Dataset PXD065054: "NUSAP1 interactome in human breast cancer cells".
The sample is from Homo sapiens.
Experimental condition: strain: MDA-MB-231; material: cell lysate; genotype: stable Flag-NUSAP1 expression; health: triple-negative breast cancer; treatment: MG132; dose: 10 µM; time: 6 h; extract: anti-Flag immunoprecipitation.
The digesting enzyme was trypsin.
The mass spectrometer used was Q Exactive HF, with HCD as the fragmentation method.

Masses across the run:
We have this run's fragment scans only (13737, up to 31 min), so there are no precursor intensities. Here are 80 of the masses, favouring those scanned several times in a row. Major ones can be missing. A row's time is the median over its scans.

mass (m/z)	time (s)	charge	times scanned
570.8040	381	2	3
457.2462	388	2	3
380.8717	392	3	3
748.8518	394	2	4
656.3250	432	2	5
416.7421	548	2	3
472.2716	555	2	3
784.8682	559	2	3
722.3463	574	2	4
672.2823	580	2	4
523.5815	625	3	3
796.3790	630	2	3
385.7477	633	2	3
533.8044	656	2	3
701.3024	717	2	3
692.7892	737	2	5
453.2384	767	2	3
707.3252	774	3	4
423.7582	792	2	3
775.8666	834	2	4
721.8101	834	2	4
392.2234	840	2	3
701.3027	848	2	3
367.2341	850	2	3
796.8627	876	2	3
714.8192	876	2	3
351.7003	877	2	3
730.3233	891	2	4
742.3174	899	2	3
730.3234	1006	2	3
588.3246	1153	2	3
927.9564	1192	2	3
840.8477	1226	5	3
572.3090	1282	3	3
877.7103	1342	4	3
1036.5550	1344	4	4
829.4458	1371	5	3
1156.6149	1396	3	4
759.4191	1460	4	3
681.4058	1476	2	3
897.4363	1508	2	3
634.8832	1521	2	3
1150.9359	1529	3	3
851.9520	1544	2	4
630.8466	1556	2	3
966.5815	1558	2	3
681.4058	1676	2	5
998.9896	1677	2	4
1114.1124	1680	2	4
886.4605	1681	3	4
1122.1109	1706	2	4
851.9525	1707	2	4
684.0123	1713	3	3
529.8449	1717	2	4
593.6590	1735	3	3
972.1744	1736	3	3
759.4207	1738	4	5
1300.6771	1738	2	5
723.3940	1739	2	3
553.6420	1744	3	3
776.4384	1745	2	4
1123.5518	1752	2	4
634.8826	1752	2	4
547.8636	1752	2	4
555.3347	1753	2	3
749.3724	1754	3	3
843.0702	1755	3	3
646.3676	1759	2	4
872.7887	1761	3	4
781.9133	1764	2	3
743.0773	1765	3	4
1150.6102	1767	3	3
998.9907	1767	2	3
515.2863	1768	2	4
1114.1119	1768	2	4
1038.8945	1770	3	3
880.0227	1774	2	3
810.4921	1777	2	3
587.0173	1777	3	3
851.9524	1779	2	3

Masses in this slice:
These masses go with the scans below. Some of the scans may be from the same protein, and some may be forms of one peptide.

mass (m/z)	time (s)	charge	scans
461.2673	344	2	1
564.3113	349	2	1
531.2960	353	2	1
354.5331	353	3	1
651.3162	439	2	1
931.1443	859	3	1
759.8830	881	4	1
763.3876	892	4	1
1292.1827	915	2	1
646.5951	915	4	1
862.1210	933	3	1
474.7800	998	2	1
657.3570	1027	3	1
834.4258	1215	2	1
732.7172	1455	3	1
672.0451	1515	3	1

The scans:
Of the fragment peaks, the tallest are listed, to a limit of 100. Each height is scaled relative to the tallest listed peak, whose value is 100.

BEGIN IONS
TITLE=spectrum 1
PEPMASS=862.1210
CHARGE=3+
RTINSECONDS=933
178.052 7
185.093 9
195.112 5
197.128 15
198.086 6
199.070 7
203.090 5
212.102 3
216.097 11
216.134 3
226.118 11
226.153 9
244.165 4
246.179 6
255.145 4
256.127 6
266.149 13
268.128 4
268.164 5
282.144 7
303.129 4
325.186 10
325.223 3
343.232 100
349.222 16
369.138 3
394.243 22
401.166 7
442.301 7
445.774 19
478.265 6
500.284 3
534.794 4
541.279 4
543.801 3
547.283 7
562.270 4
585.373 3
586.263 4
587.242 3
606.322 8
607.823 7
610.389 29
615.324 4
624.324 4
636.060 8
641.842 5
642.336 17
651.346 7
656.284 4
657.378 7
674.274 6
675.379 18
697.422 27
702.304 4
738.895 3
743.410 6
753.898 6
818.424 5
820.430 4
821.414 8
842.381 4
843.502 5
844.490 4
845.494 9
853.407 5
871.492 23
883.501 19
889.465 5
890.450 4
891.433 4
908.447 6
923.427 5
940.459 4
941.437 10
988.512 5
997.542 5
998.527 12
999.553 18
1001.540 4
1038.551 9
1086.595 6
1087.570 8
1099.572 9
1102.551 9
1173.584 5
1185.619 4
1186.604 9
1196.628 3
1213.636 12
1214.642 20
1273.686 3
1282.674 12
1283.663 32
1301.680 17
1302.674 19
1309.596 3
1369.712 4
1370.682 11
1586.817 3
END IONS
Peak annotations: 185.093 (int. PS), 195.112 (int. PP), 197.128 (int. PV), 198.086 (int. QS-H2O), 216.097 (int. QS), 226.153 (b2), 246.179 (y2), 256.127 (int. SPA), 266.149 (int. PPA), 268.164 (int. PAV), 282.144 (int. PPS), 303.129 (int. SQS), 325.186 (int. PVQ), 325.223 (y3-H2O), 343.232 (y3), 349.222 (y7(2+)), 394.243 (b4), 401.166 (int. PSTN[Deamidated]), 442.301 (y4), 478.265 (int. PPSPV), 500.284 (b10(2+)), 534.794 (b11-H2O(2+)), 541.279 (y10-H2O(2+)), 543.801 (b11(2+)), 547.283 (int. PPAPPS), 587.242 (int. PSTN[Deamidated]W), 606.322 (int. PPSPVQ), 607.823 (b12(2+)), 610.389 (y6), 642.336 (y12(2+)), 651.346 (b13(2+)), 657.378 (b7-H2O), 674.274 (int. PSTN[Deamidated]WS), 675.379 (b7), 697.422 (y7), 843.502 (a9), 871.492 (b9), 883.501 (y8), 998.527 (y9), 999.553 (b10), 1086.595 (b11), 1099.572 (y10), 1186.604 (y11), 1196.628 (b12-H2O), 1214.642 (b12), 1273.686 (a13), 1283.663 (y12), 1301.680 (b13), 1302.674 (b13 iso1), 1370.682 (y13), 1586.817 (b16)
Suggested sequence: KPPAPPSPVQSQSPSTN[Deamidated]WSPAVPVK [0.90] or KPPAPPSPVQSQSPSTNWSPAVPVK selected as M+1 [0.10]
From: Serine/arginine repetitive matrix protein 1 (SRRM1, Q8IYB3)

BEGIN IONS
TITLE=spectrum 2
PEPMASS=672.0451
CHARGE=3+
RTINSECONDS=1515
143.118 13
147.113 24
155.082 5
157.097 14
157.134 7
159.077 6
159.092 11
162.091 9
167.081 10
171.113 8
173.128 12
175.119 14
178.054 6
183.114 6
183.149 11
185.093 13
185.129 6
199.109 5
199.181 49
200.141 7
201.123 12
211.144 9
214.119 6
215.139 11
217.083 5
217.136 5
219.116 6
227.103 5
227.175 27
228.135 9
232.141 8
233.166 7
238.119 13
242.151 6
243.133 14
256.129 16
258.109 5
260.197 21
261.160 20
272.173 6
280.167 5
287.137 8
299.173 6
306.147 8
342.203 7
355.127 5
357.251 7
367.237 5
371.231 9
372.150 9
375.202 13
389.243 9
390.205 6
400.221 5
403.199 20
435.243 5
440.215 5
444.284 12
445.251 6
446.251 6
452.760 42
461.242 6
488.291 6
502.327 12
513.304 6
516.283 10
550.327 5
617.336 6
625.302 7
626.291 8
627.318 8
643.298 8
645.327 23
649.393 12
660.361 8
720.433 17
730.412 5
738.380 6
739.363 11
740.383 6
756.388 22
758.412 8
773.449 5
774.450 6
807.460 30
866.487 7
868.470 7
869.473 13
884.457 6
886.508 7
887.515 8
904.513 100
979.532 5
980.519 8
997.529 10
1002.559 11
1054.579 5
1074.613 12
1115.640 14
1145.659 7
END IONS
Peak annotations: 143.118 (int. GI-CO), 147.113 (y1), 157.097 (int. PS-CO), 157.134 (int. IA-CO), 159.077 (int. SA), 167.081 (int. PS-H2O), 171.113 (int. GI), 173.128 (int. LS-CO), 183.114 (int. LS-H2O), 183.149 (int. IP-CO), 185.093 (int. PS), 185.129 (int. IA), 199.181 (a2), 200.141 (int. NI-CO), 201.123 (int. LS), 211.144 (int. IP), 215.139 (int. LE-CO), 227.175 (b2), 228.135 (int. NI), 233.166 (int. FL-CO), 238.119 (int. PSA-H2O), 242.151 (int. IAG), 243.133 (int. LE), 256.129 (int. PSA), 258.109 (int. QE), 260.197 (y2), 261.160 (int. FL), 287.137 (int. SAQ), 299.173 (int. NIA), 306.147 (int. SAF), 367.237 (b4-H2O), 371.231 (y3-H2O), 372.150 (int. QEN), 389.243 (y3), 390.205 (int. FLE), 400.221 (int. LSAQ), 403.199 (int. PSAF), 452.760 (y8(2+)), 461.242 (int. AFLE), 502.327 (y4), 513.304 (b5), 516.283 (int. PSAFL), 645.327 (int. PSAFLE), 649.393 (y5), 720.433 (y6), 738.380 (b7-H2O), 739.363 (b7-NH3), 756.388 (b7), 807.460 (y7), 869.473 (b8), 886.508 (y8-H2O), 887.515 (y8-H2O iso1), 904.513 (y8), 997.529 (b10), 1074.613 (y10), 1145.659 (y11)
Suggested sequence: LLSAQENIAGIPSAFLELK [0.99]
From: Serine/arginine repetitive matrix protein 1 (SRRM1, Q8IYB3)

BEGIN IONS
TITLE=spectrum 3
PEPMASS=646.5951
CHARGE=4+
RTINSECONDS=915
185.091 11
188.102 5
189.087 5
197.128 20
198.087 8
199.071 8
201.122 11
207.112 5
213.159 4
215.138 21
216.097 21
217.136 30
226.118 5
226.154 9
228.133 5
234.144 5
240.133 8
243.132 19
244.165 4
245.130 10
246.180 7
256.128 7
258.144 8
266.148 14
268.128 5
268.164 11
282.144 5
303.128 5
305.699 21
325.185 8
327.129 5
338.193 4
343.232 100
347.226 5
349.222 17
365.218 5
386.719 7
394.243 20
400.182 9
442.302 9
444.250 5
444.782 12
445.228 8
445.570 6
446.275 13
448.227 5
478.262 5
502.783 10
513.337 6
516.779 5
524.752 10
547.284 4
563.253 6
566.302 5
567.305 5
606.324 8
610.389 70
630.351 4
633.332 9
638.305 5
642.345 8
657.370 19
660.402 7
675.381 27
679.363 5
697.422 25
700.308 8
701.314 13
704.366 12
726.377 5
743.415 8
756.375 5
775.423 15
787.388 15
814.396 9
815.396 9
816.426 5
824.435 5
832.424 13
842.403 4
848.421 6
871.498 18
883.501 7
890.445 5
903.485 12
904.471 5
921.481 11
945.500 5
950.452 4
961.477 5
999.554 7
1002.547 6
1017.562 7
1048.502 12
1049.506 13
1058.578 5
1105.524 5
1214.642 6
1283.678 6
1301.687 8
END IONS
Relative to scan 1, this peptide measures about 0.99 Da lighter. Recurring here: scan 1's b12, b13, y2, y3, y4, y6, y7 and y8.
Peak annotations: 226.154 (b2), 246.180 (y2), 256.128 (int. SPA), 266.148 (int. PPA), 268.164 (int. PAV), 282.144 (int. PPS), 303.128 (int. SQS), 305.699 (y6(2+)), 325.185 (int. PVQ), 338.193 (b7(2+)), 343.232 (y3), 365.218 (int. PAVP), 386.719 (b8(2+)), 394.243 (b4), 400.182 (int. SQSP), 442.302 (y4), 478.262 (int. PPSPV), 513.337 (y5), 547.284 (int. PPAPPS), 606.324 (int. PPSPVQ), 610.389 (y6), 633.332 (y12-NH3(2+)), 657.370 (b7-H2O), 675.381 (b7), 697.422 (y7), 848.421 (y16-NH3(2+)), 871.498 (b9), 883.501 (y8), 999.554 (b10), 1214.642 (b12), 1283.678 (b13-H2O), 1301.687 (b13)
Suggested sequence: KPPAPPSPVQSQSPSTNWSPAVPVK [0.99]
From: Serine/arginine repetitive matrix protein 1 (SRRM1, Q8IYB3)

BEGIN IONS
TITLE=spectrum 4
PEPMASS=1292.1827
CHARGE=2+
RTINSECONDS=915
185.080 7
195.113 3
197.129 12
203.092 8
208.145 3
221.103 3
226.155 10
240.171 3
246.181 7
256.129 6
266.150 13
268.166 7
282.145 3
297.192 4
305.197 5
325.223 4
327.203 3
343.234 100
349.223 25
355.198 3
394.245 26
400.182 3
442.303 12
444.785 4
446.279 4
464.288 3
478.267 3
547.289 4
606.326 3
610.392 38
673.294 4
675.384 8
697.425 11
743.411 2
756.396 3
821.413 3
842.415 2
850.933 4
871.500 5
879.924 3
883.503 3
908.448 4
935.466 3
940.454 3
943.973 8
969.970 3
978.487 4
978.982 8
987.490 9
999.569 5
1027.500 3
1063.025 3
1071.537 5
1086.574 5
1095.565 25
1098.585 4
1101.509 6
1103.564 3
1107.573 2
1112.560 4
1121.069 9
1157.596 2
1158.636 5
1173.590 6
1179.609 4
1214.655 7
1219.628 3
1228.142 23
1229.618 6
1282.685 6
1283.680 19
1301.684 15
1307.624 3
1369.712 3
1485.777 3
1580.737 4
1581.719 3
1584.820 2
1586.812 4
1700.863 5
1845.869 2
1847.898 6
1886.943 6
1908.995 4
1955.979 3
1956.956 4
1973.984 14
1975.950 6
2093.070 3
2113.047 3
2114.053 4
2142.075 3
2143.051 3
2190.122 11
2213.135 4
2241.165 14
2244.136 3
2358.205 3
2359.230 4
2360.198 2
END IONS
The same neutral mass as scan 3, at another charge and at about the same time. Recurring here: that scan's b12, b13, y2, y3, y4, y6, y7 and y8.
Peak annotations: 195.113 (int. PP), 197.129 (int. PV), 208.145 (b2-H2O), 226.155 (b2), 246.181 (y2), 256.129 (int. SPA), 266.150 (int. PPA), 268.166 (int. PAV), 282.145 (int. PPS), 305.197 (b3-H2O), 325.223 (y3-H2O), 343.234 (y3), 355.198 (int. SPAV), 394.245 (b4), 400.182 (int. SQSP), 442.303 (y4), 464.288 (int. PAVPV), 478.267 (int. PPSPV), 547.289 (int. PPAPPS), 606.326 (int. PPSPVQ), 610.392 (y6), 673.294 (int. PSTNWS), 675.384 (b7), 697.425 (y7), 842.415 (b17-NH3(2+)), 850.933 (b17(2+)), 871.500 (b9), 883.503 (y8), 935.466 (b18-NH3(2+)), 943.973 (b18(2+)), 978.487 (b19-H2O(2+)), 978.982 (b19-NH3(2+)), 987.490 (b19(2+)), 999.569 (b10), 1027.500 (b20-NH3(2+)), 1063.025 (b21-NH3(2+)), 1071.537 (b21(2+)), 1095.565 (y21(2+)), 1098.585 (y10), 1112.560 (b22-NH3(2+)), 1121.069 (b22(2+)), 1179.609 (y23(2+)), 1214.655 (b12), 1219.628 (y24-NH3(2+)), 1228.142 (y24(2+)), 1282.685 (y12), 1283.680 (precursor-NH3(2+)), 1301.684 (b13), 1369.712 (y13), 1485.777 (b15), 1586.812 (b16), 1700.863 (b17), 1886.943 (b18), 1908.995 (y18), 1955.979 (b19-H2O), 1956.956 (b19-NH3), 1973.984 (b19), 2093.070 (y20), 2142.075 (b21), 2190.122 (y21), 2244.136 (y22-NH3), 2358.205 (y23)
Suggested sequence: KPPAPPSPVQSQSPSTNWSPAVPVK [0.99]
From: Serine/arginine repetitive matrix protein 1 (SRRM1, Q8IYB3)

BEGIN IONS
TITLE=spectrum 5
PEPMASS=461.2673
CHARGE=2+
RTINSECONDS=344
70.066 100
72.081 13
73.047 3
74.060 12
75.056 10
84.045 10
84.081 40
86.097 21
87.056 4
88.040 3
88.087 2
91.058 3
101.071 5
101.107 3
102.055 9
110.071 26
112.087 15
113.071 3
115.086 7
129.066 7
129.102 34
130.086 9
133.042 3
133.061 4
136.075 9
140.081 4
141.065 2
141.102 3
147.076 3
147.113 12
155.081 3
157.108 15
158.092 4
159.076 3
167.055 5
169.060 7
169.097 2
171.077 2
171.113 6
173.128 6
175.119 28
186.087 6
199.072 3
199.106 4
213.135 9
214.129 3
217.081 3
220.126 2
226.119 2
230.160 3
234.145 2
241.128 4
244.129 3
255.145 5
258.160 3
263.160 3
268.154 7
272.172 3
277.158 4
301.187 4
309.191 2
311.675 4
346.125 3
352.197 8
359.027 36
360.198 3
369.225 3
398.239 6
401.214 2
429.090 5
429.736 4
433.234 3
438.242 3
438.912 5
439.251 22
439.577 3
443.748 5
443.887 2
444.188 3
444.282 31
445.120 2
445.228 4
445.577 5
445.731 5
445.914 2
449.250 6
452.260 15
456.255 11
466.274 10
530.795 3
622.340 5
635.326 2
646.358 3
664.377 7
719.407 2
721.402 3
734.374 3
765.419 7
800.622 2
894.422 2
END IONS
Peak annotations: 70.066 (Imm-P), 74.060 (Imm-T), 112.087 (Imm-R-NH3), 157.108 (y1-H2O), 158.092 (y1-NH3), 175.119 (y1), 230.160 (a2), 241.128 (b2-NH3), 255.145 (y2-NH3), 258.160 (b2), 268.154 (b5-H2O(2+)), 272.172 (y2), 277.158 (b5(2+)), 352.197 (y3-NH3), 369.225 (y3), 438.242 (b4-H2O), 449.250 (y4-NH3), 452.260 (precursor-H2O(2+)), 456.255 (b4), 466.274 (y4), 646.358 (y6-H2O), 664.377 (y6), 765.419 (y7)
Suggested sequence: RTPTPPPR [0.99]
From: Serine/arginine repetitive matrix protein 1 (SRRM1, Q8IYB3)

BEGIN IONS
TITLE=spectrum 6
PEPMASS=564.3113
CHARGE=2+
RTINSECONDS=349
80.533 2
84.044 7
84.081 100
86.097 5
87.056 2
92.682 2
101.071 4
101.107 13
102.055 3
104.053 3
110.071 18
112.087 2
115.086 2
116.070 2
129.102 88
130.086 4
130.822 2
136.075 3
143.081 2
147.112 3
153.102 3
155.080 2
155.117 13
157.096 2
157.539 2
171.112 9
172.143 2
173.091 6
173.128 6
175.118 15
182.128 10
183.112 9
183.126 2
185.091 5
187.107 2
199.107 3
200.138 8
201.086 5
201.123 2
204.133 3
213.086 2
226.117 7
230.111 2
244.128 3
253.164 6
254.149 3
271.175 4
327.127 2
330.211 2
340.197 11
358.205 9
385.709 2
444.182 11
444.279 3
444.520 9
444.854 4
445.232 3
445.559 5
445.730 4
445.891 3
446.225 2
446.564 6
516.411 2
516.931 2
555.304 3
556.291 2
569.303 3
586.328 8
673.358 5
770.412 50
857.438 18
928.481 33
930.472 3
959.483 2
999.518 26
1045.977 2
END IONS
Peak annotations: 84.044 (Imm-Q-NH3), 84.081 (Imm-K-NH3), 101.071 (Imm-Q), 101.107 (a1), 112.087 (Imm-R-NH3), 172.143 (a2), 175.118 (y1), 182.128 (b2-H2O), 183.112 (b2-NH3), 200.138 (b2), 230.111 (int. AAS), 253.164 (b3-H2O), 254.149 (b3-NH3), 271.175 (b3), 330.211 (a4), 340.197 (b4-H2O), 358.205 (b4), 385.709 (y7(2+)), 555.304 (precursor-H2O(2+)), 569.303 (y5-NH3), 586.328 (y5), 673.358 (y6), 770.412 (y7), 857.438 (y8), 928.481 (y9), 999.518 (y10)
Suggested sequence: KAASPSPQSVR [0.99]
From: Serine/arginine repetitive matrix protein 1 (SRRM1, Q8IYB3)

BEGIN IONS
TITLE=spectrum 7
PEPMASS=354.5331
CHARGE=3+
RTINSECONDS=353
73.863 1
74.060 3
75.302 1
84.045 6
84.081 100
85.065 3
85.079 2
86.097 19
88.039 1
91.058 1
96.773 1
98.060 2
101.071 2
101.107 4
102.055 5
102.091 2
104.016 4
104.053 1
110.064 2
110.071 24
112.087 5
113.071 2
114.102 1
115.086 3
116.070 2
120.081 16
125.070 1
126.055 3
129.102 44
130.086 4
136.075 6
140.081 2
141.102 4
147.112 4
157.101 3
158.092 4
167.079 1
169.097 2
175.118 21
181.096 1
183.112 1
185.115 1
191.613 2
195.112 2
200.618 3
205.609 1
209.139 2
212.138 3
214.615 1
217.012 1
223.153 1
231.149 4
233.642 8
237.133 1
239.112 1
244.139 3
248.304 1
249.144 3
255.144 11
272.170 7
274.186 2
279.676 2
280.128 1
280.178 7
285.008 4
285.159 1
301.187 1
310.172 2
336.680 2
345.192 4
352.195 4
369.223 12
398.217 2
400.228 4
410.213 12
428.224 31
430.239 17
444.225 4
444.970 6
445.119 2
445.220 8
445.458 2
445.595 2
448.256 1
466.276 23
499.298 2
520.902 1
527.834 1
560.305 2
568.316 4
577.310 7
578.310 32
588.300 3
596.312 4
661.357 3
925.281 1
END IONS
Peak annotations: 112.087 (Imm-R-NH3), 158.092 (y1-NH3), 175.118 (y1), 185.115 (y3(2+)), 205.609 (b4-H2O(2+)), 214.615 (b4(2+)), 233.642 (y4(2+)), 244.139 (b2), 255.144 (y2-NH3), 272.170 (y2), 352.195 (y3-NH3), 369.223 (y3), 400.228 (a4), 410.213 (b4-H2O), 428.224 (b4), 466.276 (y4), 568.316 (a6), 596.312 (b6)
Suggested sequence: RSPSPAPPPR [0.99]
From: Serine/arginine repetitive matrix protein 1 (SRRM1, Q8IYB3)

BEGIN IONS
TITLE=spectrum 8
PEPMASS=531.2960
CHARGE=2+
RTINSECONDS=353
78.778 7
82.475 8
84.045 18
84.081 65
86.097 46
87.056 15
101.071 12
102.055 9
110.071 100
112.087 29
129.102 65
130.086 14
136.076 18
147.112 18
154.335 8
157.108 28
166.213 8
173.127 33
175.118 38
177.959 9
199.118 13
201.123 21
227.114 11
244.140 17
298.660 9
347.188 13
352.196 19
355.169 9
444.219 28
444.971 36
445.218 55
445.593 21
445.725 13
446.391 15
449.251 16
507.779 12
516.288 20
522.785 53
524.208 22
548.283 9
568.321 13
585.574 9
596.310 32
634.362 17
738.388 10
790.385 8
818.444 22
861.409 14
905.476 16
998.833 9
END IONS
The same neutral mass as scan 7, at another charge and at about the same time. Shared peaks include scan 7's b2, b6 and y1.
Peak annotations: 112.087 (Imm-R-NH3), 157.108 (y1-H2O), 175.118 (y1), 227.114 (b2-NH3), 244.140 (b2), 298.660 (b6(2+)), 347.188 (b7(2+)), 352.196 (y3-NH3), 449.251 (y4-NH3), 522.785 (precursor-NH3(2+)), 596.310 (b6), 634.362 (y6), 818.444 (y8), 905.476 (y9)
Suggested sequence: RSPSPAPPPR [0.99]
From: Serine/arginine repetitive matrix protein 1 (SRRM1, Q8IYB3)

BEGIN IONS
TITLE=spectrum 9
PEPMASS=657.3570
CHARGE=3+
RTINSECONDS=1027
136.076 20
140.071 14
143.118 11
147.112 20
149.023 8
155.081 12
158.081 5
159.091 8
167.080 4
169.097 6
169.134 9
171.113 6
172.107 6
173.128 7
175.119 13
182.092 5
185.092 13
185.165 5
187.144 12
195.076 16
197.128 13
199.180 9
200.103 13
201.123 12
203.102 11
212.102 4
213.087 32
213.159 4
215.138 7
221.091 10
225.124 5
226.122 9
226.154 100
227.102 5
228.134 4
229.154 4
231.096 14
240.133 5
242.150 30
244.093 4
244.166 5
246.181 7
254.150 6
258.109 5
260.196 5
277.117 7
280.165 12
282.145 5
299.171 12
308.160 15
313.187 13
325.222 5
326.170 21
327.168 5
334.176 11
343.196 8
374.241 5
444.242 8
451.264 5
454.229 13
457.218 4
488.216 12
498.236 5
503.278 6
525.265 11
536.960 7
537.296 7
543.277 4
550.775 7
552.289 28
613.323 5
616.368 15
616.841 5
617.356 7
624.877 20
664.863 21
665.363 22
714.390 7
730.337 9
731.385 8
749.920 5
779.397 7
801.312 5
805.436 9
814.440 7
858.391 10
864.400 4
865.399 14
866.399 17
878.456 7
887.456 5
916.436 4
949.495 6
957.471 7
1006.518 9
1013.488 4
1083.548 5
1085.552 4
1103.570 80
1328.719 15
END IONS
Peak annotations: 147.112 (y1), 203.102 (a2), 213.087 (b2-H2O), 229.154 (y2-NH3), 231.096 (b2), 246.181 (y2), 299.171 (int. QAV), 313.187 (int. LQA), 325.222 (int. VPK), 326.170 (b3-H2O), 343.196 (int. TLQ), 374.241 (y3), 451.264 (int. PKPGA), 454.229 (b4-H2O), 488.216 (int. PGAFD), 503.278 (y4), 525.265 (b5-H2O), 543.277 (b5), 552.289 (y10(2+)), 616.368 (y5), 664.863 (y12(2+)), 665.363 (y12(2+) iso1), 714.390 (y13(2+)), 731.385 (y6), 749.920 (y14(2+)), 805.436 (y15-NH3(2+)), 878.456 (y7), 949.495 (y8), 1006.518 (y9), 1085.552 (y10-H2O), 1103.570 (y10), 1328.719 (y12)
Suggested sequence: ETLQAVPKPGAFDLEQVK [0.99]
From: DNA-directed RNA polymerase, mitochondrial (POLRMT, O00411)

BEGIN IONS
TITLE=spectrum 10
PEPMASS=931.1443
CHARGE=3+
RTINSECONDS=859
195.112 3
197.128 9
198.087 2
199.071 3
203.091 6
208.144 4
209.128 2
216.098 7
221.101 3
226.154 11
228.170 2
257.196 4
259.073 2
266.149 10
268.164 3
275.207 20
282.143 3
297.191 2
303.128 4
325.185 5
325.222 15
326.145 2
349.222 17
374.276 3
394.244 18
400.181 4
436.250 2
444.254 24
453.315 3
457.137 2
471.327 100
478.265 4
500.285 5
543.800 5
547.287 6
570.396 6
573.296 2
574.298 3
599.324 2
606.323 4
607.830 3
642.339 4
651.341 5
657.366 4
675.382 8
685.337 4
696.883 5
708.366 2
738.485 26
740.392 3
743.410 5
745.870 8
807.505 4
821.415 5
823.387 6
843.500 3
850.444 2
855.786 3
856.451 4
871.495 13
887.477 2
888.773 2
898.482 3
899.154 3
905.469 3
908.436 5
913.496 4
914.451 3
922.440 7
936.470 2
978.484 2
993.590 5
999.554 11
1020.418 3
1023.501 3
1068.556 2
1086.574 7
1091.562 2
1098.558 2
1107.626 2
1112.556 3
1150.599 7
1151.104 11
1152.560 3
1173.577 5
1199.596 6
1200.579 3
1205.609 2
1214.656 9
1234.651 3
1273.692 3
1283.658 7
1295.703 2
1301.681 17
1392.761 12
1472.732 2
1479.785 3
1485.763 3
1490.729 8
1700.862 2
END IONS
Compared with scan 3, this peptide measures about 208.06 Da heavier. The peaks in common include that scan's b2, b4, b7, b9, b10, b12 and b13. Shifted by that mass: scan 3's y7 to 905.469 (y8 here), y8 to 1091.562 (y9 here).
Peak annotations: 195.112 (int. PP), 197.128 (int. PV), 198.087 (int. QS-H2O), 208.144 (b2-H2O), 209.128 (b2-NH3), 216.098 (int. QS), 226.154 (b2), 228.170 (int. VK), 257.196 (y2-H2O), 266.149 (int. PPA), 268.164 (int. PAV), 275.207 (y2), 282.143 (int. PPS), 303.128 (int. SQS), 325.185 (int. PVQ), 325.222 (int. PVK), 374.276 (y3), 394.244 (b4), 400.181 (int. SQSP), 436.250 (b9(2+)), 453.315 (y4-H2O), 471.327 (y4), 478.265 (int. PPSPV), 500.285 (b10(2+)), 543.800 (b11(2+)), 547.287 (int. PPAPPS), 570.396 (y5), 599.324 (b12-NH3(2+)), 606.323 (int. PPSPVQ), 607.830 (b12(2+)), 642.339 (b13-H2O(2+)), 651.341 (b13(2+)), 657.366 (b7-H2O), 675.382 (b7), 696.883 (y13-H3PO4(2+)), 738.485 (y7), 740.392 (y14-H3PO4(2+)), 745.870 (y13(2+)), 807.505 (y8-H3PO4), 843.500 (a9), 871.495 (b9), 887.477 (y8-H2O), 898.482 (precursor-H3PO4(3+)), 905.469 (y8), 978.484 (b19-H3PO4(2+)), 993.590 (y9-H3PO4), 999.554 (b10), 1086.574 (b11), 1091.562 (y9), 1107.626 (y10-H3PO4), 1150.599 (y22-H3PO4(2+)), 1151.104 (y22-H3PO4(2+) iso1), 1199.596 (y22(2+)), 1200.579 (b23-H2O(2+)), 1205.609 (y10), 1214.656 (b12), 1234.651 (y24-H3PO4(2+)), 1273.692 (a13), 1295.703 (y12-H3PO4), 1301.681 (b13), 1392.761 (y13-H3PO4), 1472.732 (y13-H2O), 1479.785 (y14-H3PO4), 1485.763 (b15), 1490.729 (y13), 1700.862 (b17)
Suggested sequence: KPPAPPSPVQSQSPSTNWS[Phospho]PAVPVKK [0.99]
From: Serine/arginine repetitive matrix protein 1 (SRRM1, Q8IYB3)

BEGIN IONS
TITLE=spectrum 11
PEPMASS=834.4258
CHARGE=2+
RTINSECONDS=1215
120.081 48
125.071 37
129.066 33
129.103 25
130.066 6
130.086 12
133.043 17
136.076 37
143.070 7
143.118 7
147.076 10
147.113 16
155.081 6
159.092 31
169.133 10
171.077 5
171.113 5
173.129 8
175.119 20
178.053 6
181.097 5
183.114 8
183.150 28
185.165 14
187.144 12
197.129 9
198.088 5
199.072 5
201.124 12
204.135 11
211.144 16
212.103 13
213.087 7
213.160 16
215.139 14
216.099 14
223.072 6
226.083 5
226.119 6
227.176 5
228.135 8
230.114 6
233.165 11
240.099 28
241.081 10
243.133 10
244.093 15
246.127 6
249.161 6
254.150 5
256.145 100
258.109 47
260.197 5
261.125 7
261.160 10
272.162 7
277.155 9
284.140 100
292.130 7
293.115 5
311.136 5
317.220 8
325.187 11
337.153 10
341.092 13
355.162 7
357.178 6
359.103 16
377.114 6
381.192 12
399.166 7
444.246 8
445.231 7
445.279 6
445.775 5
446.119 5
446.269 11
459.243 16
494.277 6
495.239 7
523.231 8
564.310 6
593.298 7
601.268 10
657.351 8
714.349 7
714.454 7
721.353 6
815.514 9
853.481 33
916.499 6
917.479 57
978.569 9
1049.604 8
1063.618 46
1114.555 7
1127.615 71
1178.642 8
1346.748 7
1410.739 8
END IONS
Peak annotations: 129.103 (y1-H2O), 130.086 (y1-NH3), 147.113 (y1), 159.092 (Imm-W), 204.135 (y2), 230.114 (a2), 240.099 (b2-H2O), 241.081 (b2-NH3), 258.109 (b2), 317.220 (y3), 325.187 (int. PVQ), 337.153 (b3-H2O), 355.162 (b3), 381.192 (int. PWP), 459.243 (y8(2+)), 494.277 (int. PWPL), 523.231 (b4-H2O), 564.310 (y10(2+)), 593.298 (y5), 601.268 (int. PVQM[Oxidation]E), 657.351 (y11(2+)), 714.349 (int. PVQM[Oxidation]EL), 721.353 (y6), 853.481 (y8-CH4SO), 917.479 (y8), 1063.618 (y10-CH4SO), 1127.615 (y10), 1346.748 (y12-CH4SO), 1410.739 (y12)
Suggested sequence: EQPWPLPVQM[Oxidation]ELGK [0.99]
From: DNA-directed RNA polymerase, mitochondrial (POLRMT, O00411)
Probable second peptide in the scan: ESC[Carbamidomethyl]LEAYTGIVQGLK (2+, m/z 834.42): 260.197 (y2), 377.114 (b3), 445.279 (y4), 714.454 (y7), 978.569 (y9), 1049.604 (y10), 1178.642 (y11)

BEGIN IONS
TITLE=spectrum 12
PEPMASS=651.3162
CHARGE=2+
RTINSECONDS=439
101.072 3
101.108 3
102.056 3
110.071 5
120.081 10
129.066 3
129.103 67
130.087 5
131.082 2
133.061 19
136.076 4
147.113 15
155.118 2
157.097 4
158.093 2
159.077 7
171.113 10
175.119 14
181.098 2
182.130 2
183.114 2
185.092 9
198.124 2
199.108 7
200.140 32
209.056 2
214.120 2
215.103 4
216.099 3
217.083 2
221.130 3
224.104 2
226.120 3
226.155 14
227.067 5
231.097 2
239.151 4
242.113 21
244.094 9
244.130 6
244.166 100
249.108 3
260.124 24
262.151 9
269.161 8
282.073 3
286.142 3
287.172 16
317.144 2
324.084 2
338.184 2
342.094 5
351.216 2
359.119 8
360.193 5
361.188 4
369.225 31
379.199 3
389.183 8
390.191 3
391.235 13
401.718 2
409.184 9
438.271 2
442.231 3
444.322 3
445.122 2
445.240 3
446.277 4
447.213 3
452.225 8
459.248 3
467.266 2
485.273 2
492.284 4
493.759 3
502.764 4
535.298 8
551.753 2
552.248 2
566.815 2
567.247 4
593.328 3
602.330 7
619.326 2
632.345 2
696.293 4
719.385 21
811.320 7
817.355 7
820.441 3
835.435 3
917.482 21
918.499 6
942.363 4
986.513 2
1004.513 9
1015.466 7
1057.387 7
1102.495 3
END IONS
Peak annotations: 101.108 (Imm-K), 158.093 (y1-NH3), 175.119 (y1), 182.130 (b2-H2O), 183.114 (b2-NH3), 200.140 (b2), 269.161 (b3-H2O), 286.142 (int. SPT), 287.172 (b3), 351.216 (y3-H2O), 360.193 (y7-H3PO4(2+)), 369.225 (y3), 409.184 (y7(2+)), 459.248 (y9-H3PO4(2+)), 467.266 (b5-H2O), 485.273 (b5), 502.764 (y10-H3PO4(2+)), 535.298 (y5-H3PO4), 551.753 (y10(2+)), 566.815 (y11-H3PO4(2+)), 602.330 (precursor-H3PO4(2+)), 719.385 (y7-H3PO4), 817.355 (y7), 835.435 (b9-H3PO4), 917.482 (y9-H3PO4), 1004.513 (y10-H3PO4), 1015.466 (y9), 1102.495 (y10)
Suggested sequence: AKSPTPSPS[Phospho]PPR [0.90] or AKSPTPS[Phospho]PSPPR [0.05]
From: Serine/arginine repetitive matrix protein 1 (SRRM1, Q8IYB3)

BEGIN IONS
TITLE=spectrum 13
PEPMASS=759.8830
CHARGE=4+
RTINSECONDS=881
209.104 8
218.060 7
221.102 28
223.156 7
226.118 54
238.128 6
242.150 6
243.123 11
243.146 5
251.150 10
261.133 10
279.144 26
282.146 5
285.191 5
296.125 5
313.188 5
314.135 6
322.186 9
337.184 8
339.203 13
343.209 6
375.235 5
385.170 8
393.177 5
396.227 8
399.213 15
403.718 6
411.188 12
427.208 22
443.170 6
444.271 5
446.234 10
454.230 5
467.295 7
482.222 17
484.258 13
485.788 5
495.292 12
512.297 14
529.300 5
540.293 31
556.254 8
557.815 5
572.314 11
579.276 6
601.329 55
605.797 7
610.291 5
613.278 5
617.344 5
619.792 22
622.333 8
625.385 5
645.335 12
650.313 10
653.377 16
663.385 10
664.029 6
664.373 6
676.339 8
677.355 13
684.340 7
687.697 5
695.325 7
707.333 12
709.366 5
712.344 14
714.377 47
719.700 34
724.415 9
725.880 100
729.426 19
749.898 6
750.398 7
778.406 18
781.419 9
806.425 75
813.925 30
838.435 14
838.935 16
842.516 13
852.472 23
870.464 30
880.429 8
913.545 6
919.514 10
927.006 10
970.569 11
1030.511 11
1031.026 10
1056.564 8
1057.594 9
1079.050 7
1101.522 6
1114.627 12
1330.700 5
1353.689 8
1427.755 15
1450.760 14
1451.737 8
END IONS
Peak annotations: 218.060 (b2), 243.146 (y5(2+)), 282.146 (int. PPS), 296.125 (int. PSE-H2O), 314.135 (int. PSE), 322.186 (int. AHL), 339.203 (int. PQL), 343.209 (y3), 385.170 (int. PSEA), 396.227 (int. PQLG), 403.718 (y8(2+)), 411.188 (int. PPSE), 443.170 (b4), 482.222 (int. PPSEA), 484.258 (y14(3+)), 495.292 (int. PQLGV), 556.254 (b5), 572.314 (y6), 579.276 (int. PAPPSE), 613.278 (b6), 645.335 (int. PPEAHL), 677.355 (y13(2+)), 695.325 (b7-NH3), 709.366 (y7), 712.344 (b7), 719.700 (y21(3+)), 725.880 (y14(2+)), 806.425 (y8), 838.435 (y16(2+)), 838.935 (y16(2+) iso1), 880.429 (b9), 919.514 (y9), 1030.511 (y20(2+)), 1056.564 (y10), 1079.050 (y21(2+)), 1353.689 (y13), 1450.760 (y14)
Suggested sequence: GC[Carbamidomethyl]PQLGVPAPPSEAPQPPEAHLPHSAAPAR [0.99]
From: DNA-directed RNA polymerase, mitochondrial (POLRMT, O00411)

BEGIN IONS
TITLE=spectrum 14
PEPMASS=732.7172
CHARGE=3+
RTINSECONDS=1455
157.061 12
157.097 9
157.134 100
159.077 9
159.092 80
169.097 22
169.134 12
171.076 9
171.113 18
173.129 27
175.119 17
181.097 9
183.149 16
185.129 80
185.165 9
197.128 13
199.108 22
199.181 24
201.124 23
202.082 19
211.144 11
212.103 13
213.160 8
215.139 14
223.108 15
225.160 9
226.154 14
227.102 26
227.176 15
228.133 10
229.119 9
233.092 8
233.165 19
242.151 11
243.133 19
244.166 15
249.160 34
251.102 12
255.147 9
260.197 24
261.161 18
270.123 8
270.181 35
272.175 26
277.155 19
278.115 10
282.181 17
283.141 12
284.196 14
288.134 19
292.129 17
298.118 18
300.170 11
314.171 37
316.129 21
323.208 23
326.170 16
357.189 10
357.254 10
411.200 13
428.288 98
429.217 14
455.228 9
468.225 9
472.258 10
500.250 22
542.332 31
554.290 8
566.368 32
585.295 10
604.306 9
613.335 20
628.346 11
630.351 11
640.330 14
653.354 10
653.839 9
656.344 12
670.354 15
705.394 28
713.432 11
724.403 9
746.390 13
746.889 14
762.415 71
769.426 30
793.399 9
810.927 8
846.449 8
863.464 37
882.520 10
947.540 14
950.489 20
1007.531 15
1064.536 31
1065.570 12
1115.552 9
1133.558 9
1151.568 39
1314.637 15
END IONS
Peak annotations: no assignments
Suggested sequence: no reliable match

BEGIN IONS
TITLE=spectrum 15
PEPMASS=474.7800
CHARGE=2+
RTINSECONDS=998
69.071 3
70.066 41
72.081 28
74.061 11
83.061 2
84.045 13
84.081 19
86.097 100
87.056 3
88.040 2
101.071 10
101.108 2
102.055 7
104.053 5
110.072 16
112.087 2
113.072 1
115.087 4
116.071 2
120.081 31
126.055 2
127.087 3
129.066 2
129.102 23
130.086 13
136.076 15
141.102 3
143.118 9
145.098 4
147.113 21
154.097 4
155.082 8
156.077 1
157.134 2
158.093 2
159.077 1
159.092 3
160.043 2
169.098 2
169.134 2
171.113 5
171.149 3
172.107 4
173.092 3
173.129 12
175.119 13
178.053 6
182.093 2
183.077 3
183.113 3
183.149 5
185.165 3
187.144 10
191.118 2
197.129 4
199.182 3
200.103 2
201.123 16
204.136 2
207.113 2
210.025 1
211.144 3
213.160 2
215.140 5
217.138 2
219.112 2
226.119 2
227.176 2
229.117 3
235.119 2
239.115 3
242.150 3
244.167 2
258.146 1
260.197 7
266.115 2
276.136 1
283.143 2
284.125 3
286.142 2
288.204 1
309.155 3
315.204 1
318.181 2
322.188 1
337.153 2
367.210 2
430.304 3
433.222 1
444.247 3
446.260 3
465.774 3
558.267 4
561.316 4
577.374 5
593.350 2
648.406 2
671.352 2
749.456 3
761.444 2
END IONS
Peak annotations: 74.061 (Imm-T), 84.045 (Imm-Q-NH3), 84.081 (Imm-K-NH3), 86.097 (Imm-L/I), 101.071 (a1), 101.108 (Imm-K), 120.081 (Imm-F), 129.102 (y1-H2O), 130.086 (y1-NH3), 147.113 (y1), 172.107 (a2), 182.093 (b2-H2O), 183.077 (b2-NH3), 200.103 (b2), 260.197 (y2), 276.136 (int. AFG), 283.143 (b3-H2O), 284.125 (b3-NH3), 318.181 (int. FGL), 430.304 (y4), 465.774 (precursor-H2O(2+)), 558.267 (b6-H2O), 577.374 (y5), 648.406 (y6), 671.352 (b7-H2O), 749.456 (y7)
Suggested sequence: QATAFGLLK [0.99]
From: Small subunit processome component 20 homolog (UTP20, O75691)

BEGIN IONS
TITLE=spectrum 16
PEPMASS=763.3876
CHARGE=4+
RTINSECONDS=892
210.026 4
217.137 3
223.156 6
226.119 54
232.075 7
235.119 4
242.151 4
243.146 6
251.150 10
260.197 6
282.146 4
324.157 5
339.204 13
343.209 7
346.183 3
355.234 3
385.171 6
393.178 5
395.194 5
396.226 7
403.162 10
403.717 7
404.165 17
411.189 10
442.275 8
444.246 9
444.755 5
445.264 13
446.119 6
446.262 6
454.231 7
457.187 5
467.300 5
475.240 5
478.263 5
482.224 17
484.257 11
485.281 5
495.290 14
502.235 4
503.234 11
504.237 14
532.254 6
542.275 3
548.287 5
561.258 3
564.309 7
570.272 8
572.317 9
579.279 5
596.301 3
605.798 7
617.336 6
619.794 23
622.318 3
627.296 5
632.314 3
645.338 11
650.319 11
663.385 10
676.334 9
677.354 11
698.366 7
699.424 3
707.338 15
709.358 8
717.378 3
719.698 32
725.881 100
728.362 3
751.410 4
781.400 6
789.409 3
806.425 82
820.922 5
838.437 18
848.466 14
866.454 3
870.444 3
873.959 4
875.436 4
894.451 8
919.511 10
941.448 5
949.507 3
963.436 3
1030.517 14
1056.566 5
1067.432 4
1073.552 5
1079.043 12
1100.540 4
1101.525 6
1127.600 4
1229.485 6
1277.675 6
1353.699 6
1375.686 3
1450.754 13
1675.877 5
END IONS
Against scan 13, this peptide measures about 14.02 Da heavier. Shared peaks include scan 13's y13(2+), y14, y14(2+), y14(3+), y16(2+), y20(2+), y21(2+) and y21(3+). Shifted by that mass: that scan's b2 to 232.075, b4 to 457.187, b5 to 570.272, b6 to 627.296, b9 to 894.451.
Peak annotations: 223.156 (int. HL-CO), 226.119 (int. PQ), 232.075 (b2), 235.119 (int. PH), 242.151 (int. QL), 243.146 (y5(2+)), 251.150 (int. HL), 282.146 (int. PPS), 324.157 (int. PPE), 339.204 (int. PQL), 343.209 (y3), 346.183 (y7-H2O(2+)), 385.171 (int. PSEA), 395.194 (int. PPEA), 396.226 (int. PQLG), 403.717 (y8(2+)), 411.189 (int. PPSE), 457.187 (b4), 482.224 (int. PPSEA), 484.257 (y14(3+)), 485.281 (y5), 495.290 (int. PQLGV), 532.254 (int. PPEAH), 542.275 (a5), 564.309 (y11(2+)), 570.272 (b5), 572.317 (y6), 579.279 (int. PAPPSE), 627.296 (b6), 645.338 (int. PPEAHL), 677.354 (y13(2+)), 717.378 (y14-NH3(2+)), 719.698 (y21(3+)), 725.881 (y14(2+)), 781.400 (y15-NH3(2+)), 789.409 (y8-NH3), 806.425 (y8), 838.437 (y16(2+)), 866.454 (a9), 873.959 (y17(2+)), 894.451 (b9), 919.511 (y9), 1030.517 (y20(2+)), 1056.566 (y10), 1079.043 (y21(2+)), 1127.600 (y11), 1353.699 (y13), 1375.686 (b14), 1450.754 (y14), 1675.877 (y16)
Suggested sequence: GC[Propionamide]PQLGVPAPPSEAPQPPEAHLPHSAAPAR [0.75]
From: DNA-directed RNA polymerase, mitochondrial (POLRMT, O00411), if the peptide is right

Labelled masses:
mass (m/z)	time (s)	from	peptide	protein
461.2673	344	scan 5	RTPTPPPR	SRRM1
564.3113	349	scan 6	KAASPSPQSVR	SRRM1
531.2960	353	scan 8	RSPSPAPPPR	SRRM1
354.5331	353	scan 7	RSPSPAPPPR	SRRM1
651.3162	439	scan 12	AKSPTPSPS[Phospho]PPR (site uncertain)	SRRM1
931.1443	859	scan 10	KPPAPPSPVQSQSPSTNWS[Phospho]PAVPVKK	SRRM1
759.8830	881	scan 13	GC[Carbamidomethyl]PQLGVPAPPSEAPQPPEAHLPHSAAPAR	POLRMT
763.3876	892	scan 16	GC[Propionamide]PQLGVPAPPSEAPQPPEAHLPHSAAPAR (uncertain)	POLRMT, if the peptide is right
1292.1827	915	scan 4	KPPAPPSPVQSQSPSTNWSPAVPVK	SRRM1
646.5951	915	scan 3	KPPAPPSPVQSQSPSTNWSPAVPVK	SRRM1
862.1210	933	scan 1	KPPAPPSPVQSQSPSTN[Deamidated]WSPAVPVK	SRRM1
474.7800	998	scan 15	QATAFGLLK	UTP20
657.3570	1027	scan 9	ETLQAVPKPGAFDLEQVK	POLRMT
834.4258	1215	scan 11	EQPWPLPVQM[Oxidation]ELGK	POLRMT
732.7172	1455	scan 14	unknown	-
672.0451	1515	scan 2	LLSAQENIAGIPSAFLELK	SRRM1

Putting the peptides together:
- Scans 1, 2, 3, 4, 5, 6, 7, 8, 10 and 12: 7 peptides of Serine/arginine repetitive matrix protein 1 (SRRM1, Q8IYB3). These scans cover residues 109-127, 559-568, 571-578, 735-745 and 763-800 of its 904 residues.
- Scans 9, 11 and 13: 3 peptides of DNA-directed RNA polymerase, mitochondrial (POLRMT, O00411). These scans cover residues 564-577, 725-754 and 1206-1223 of its 1230 residues. Scan 16 may belong here too.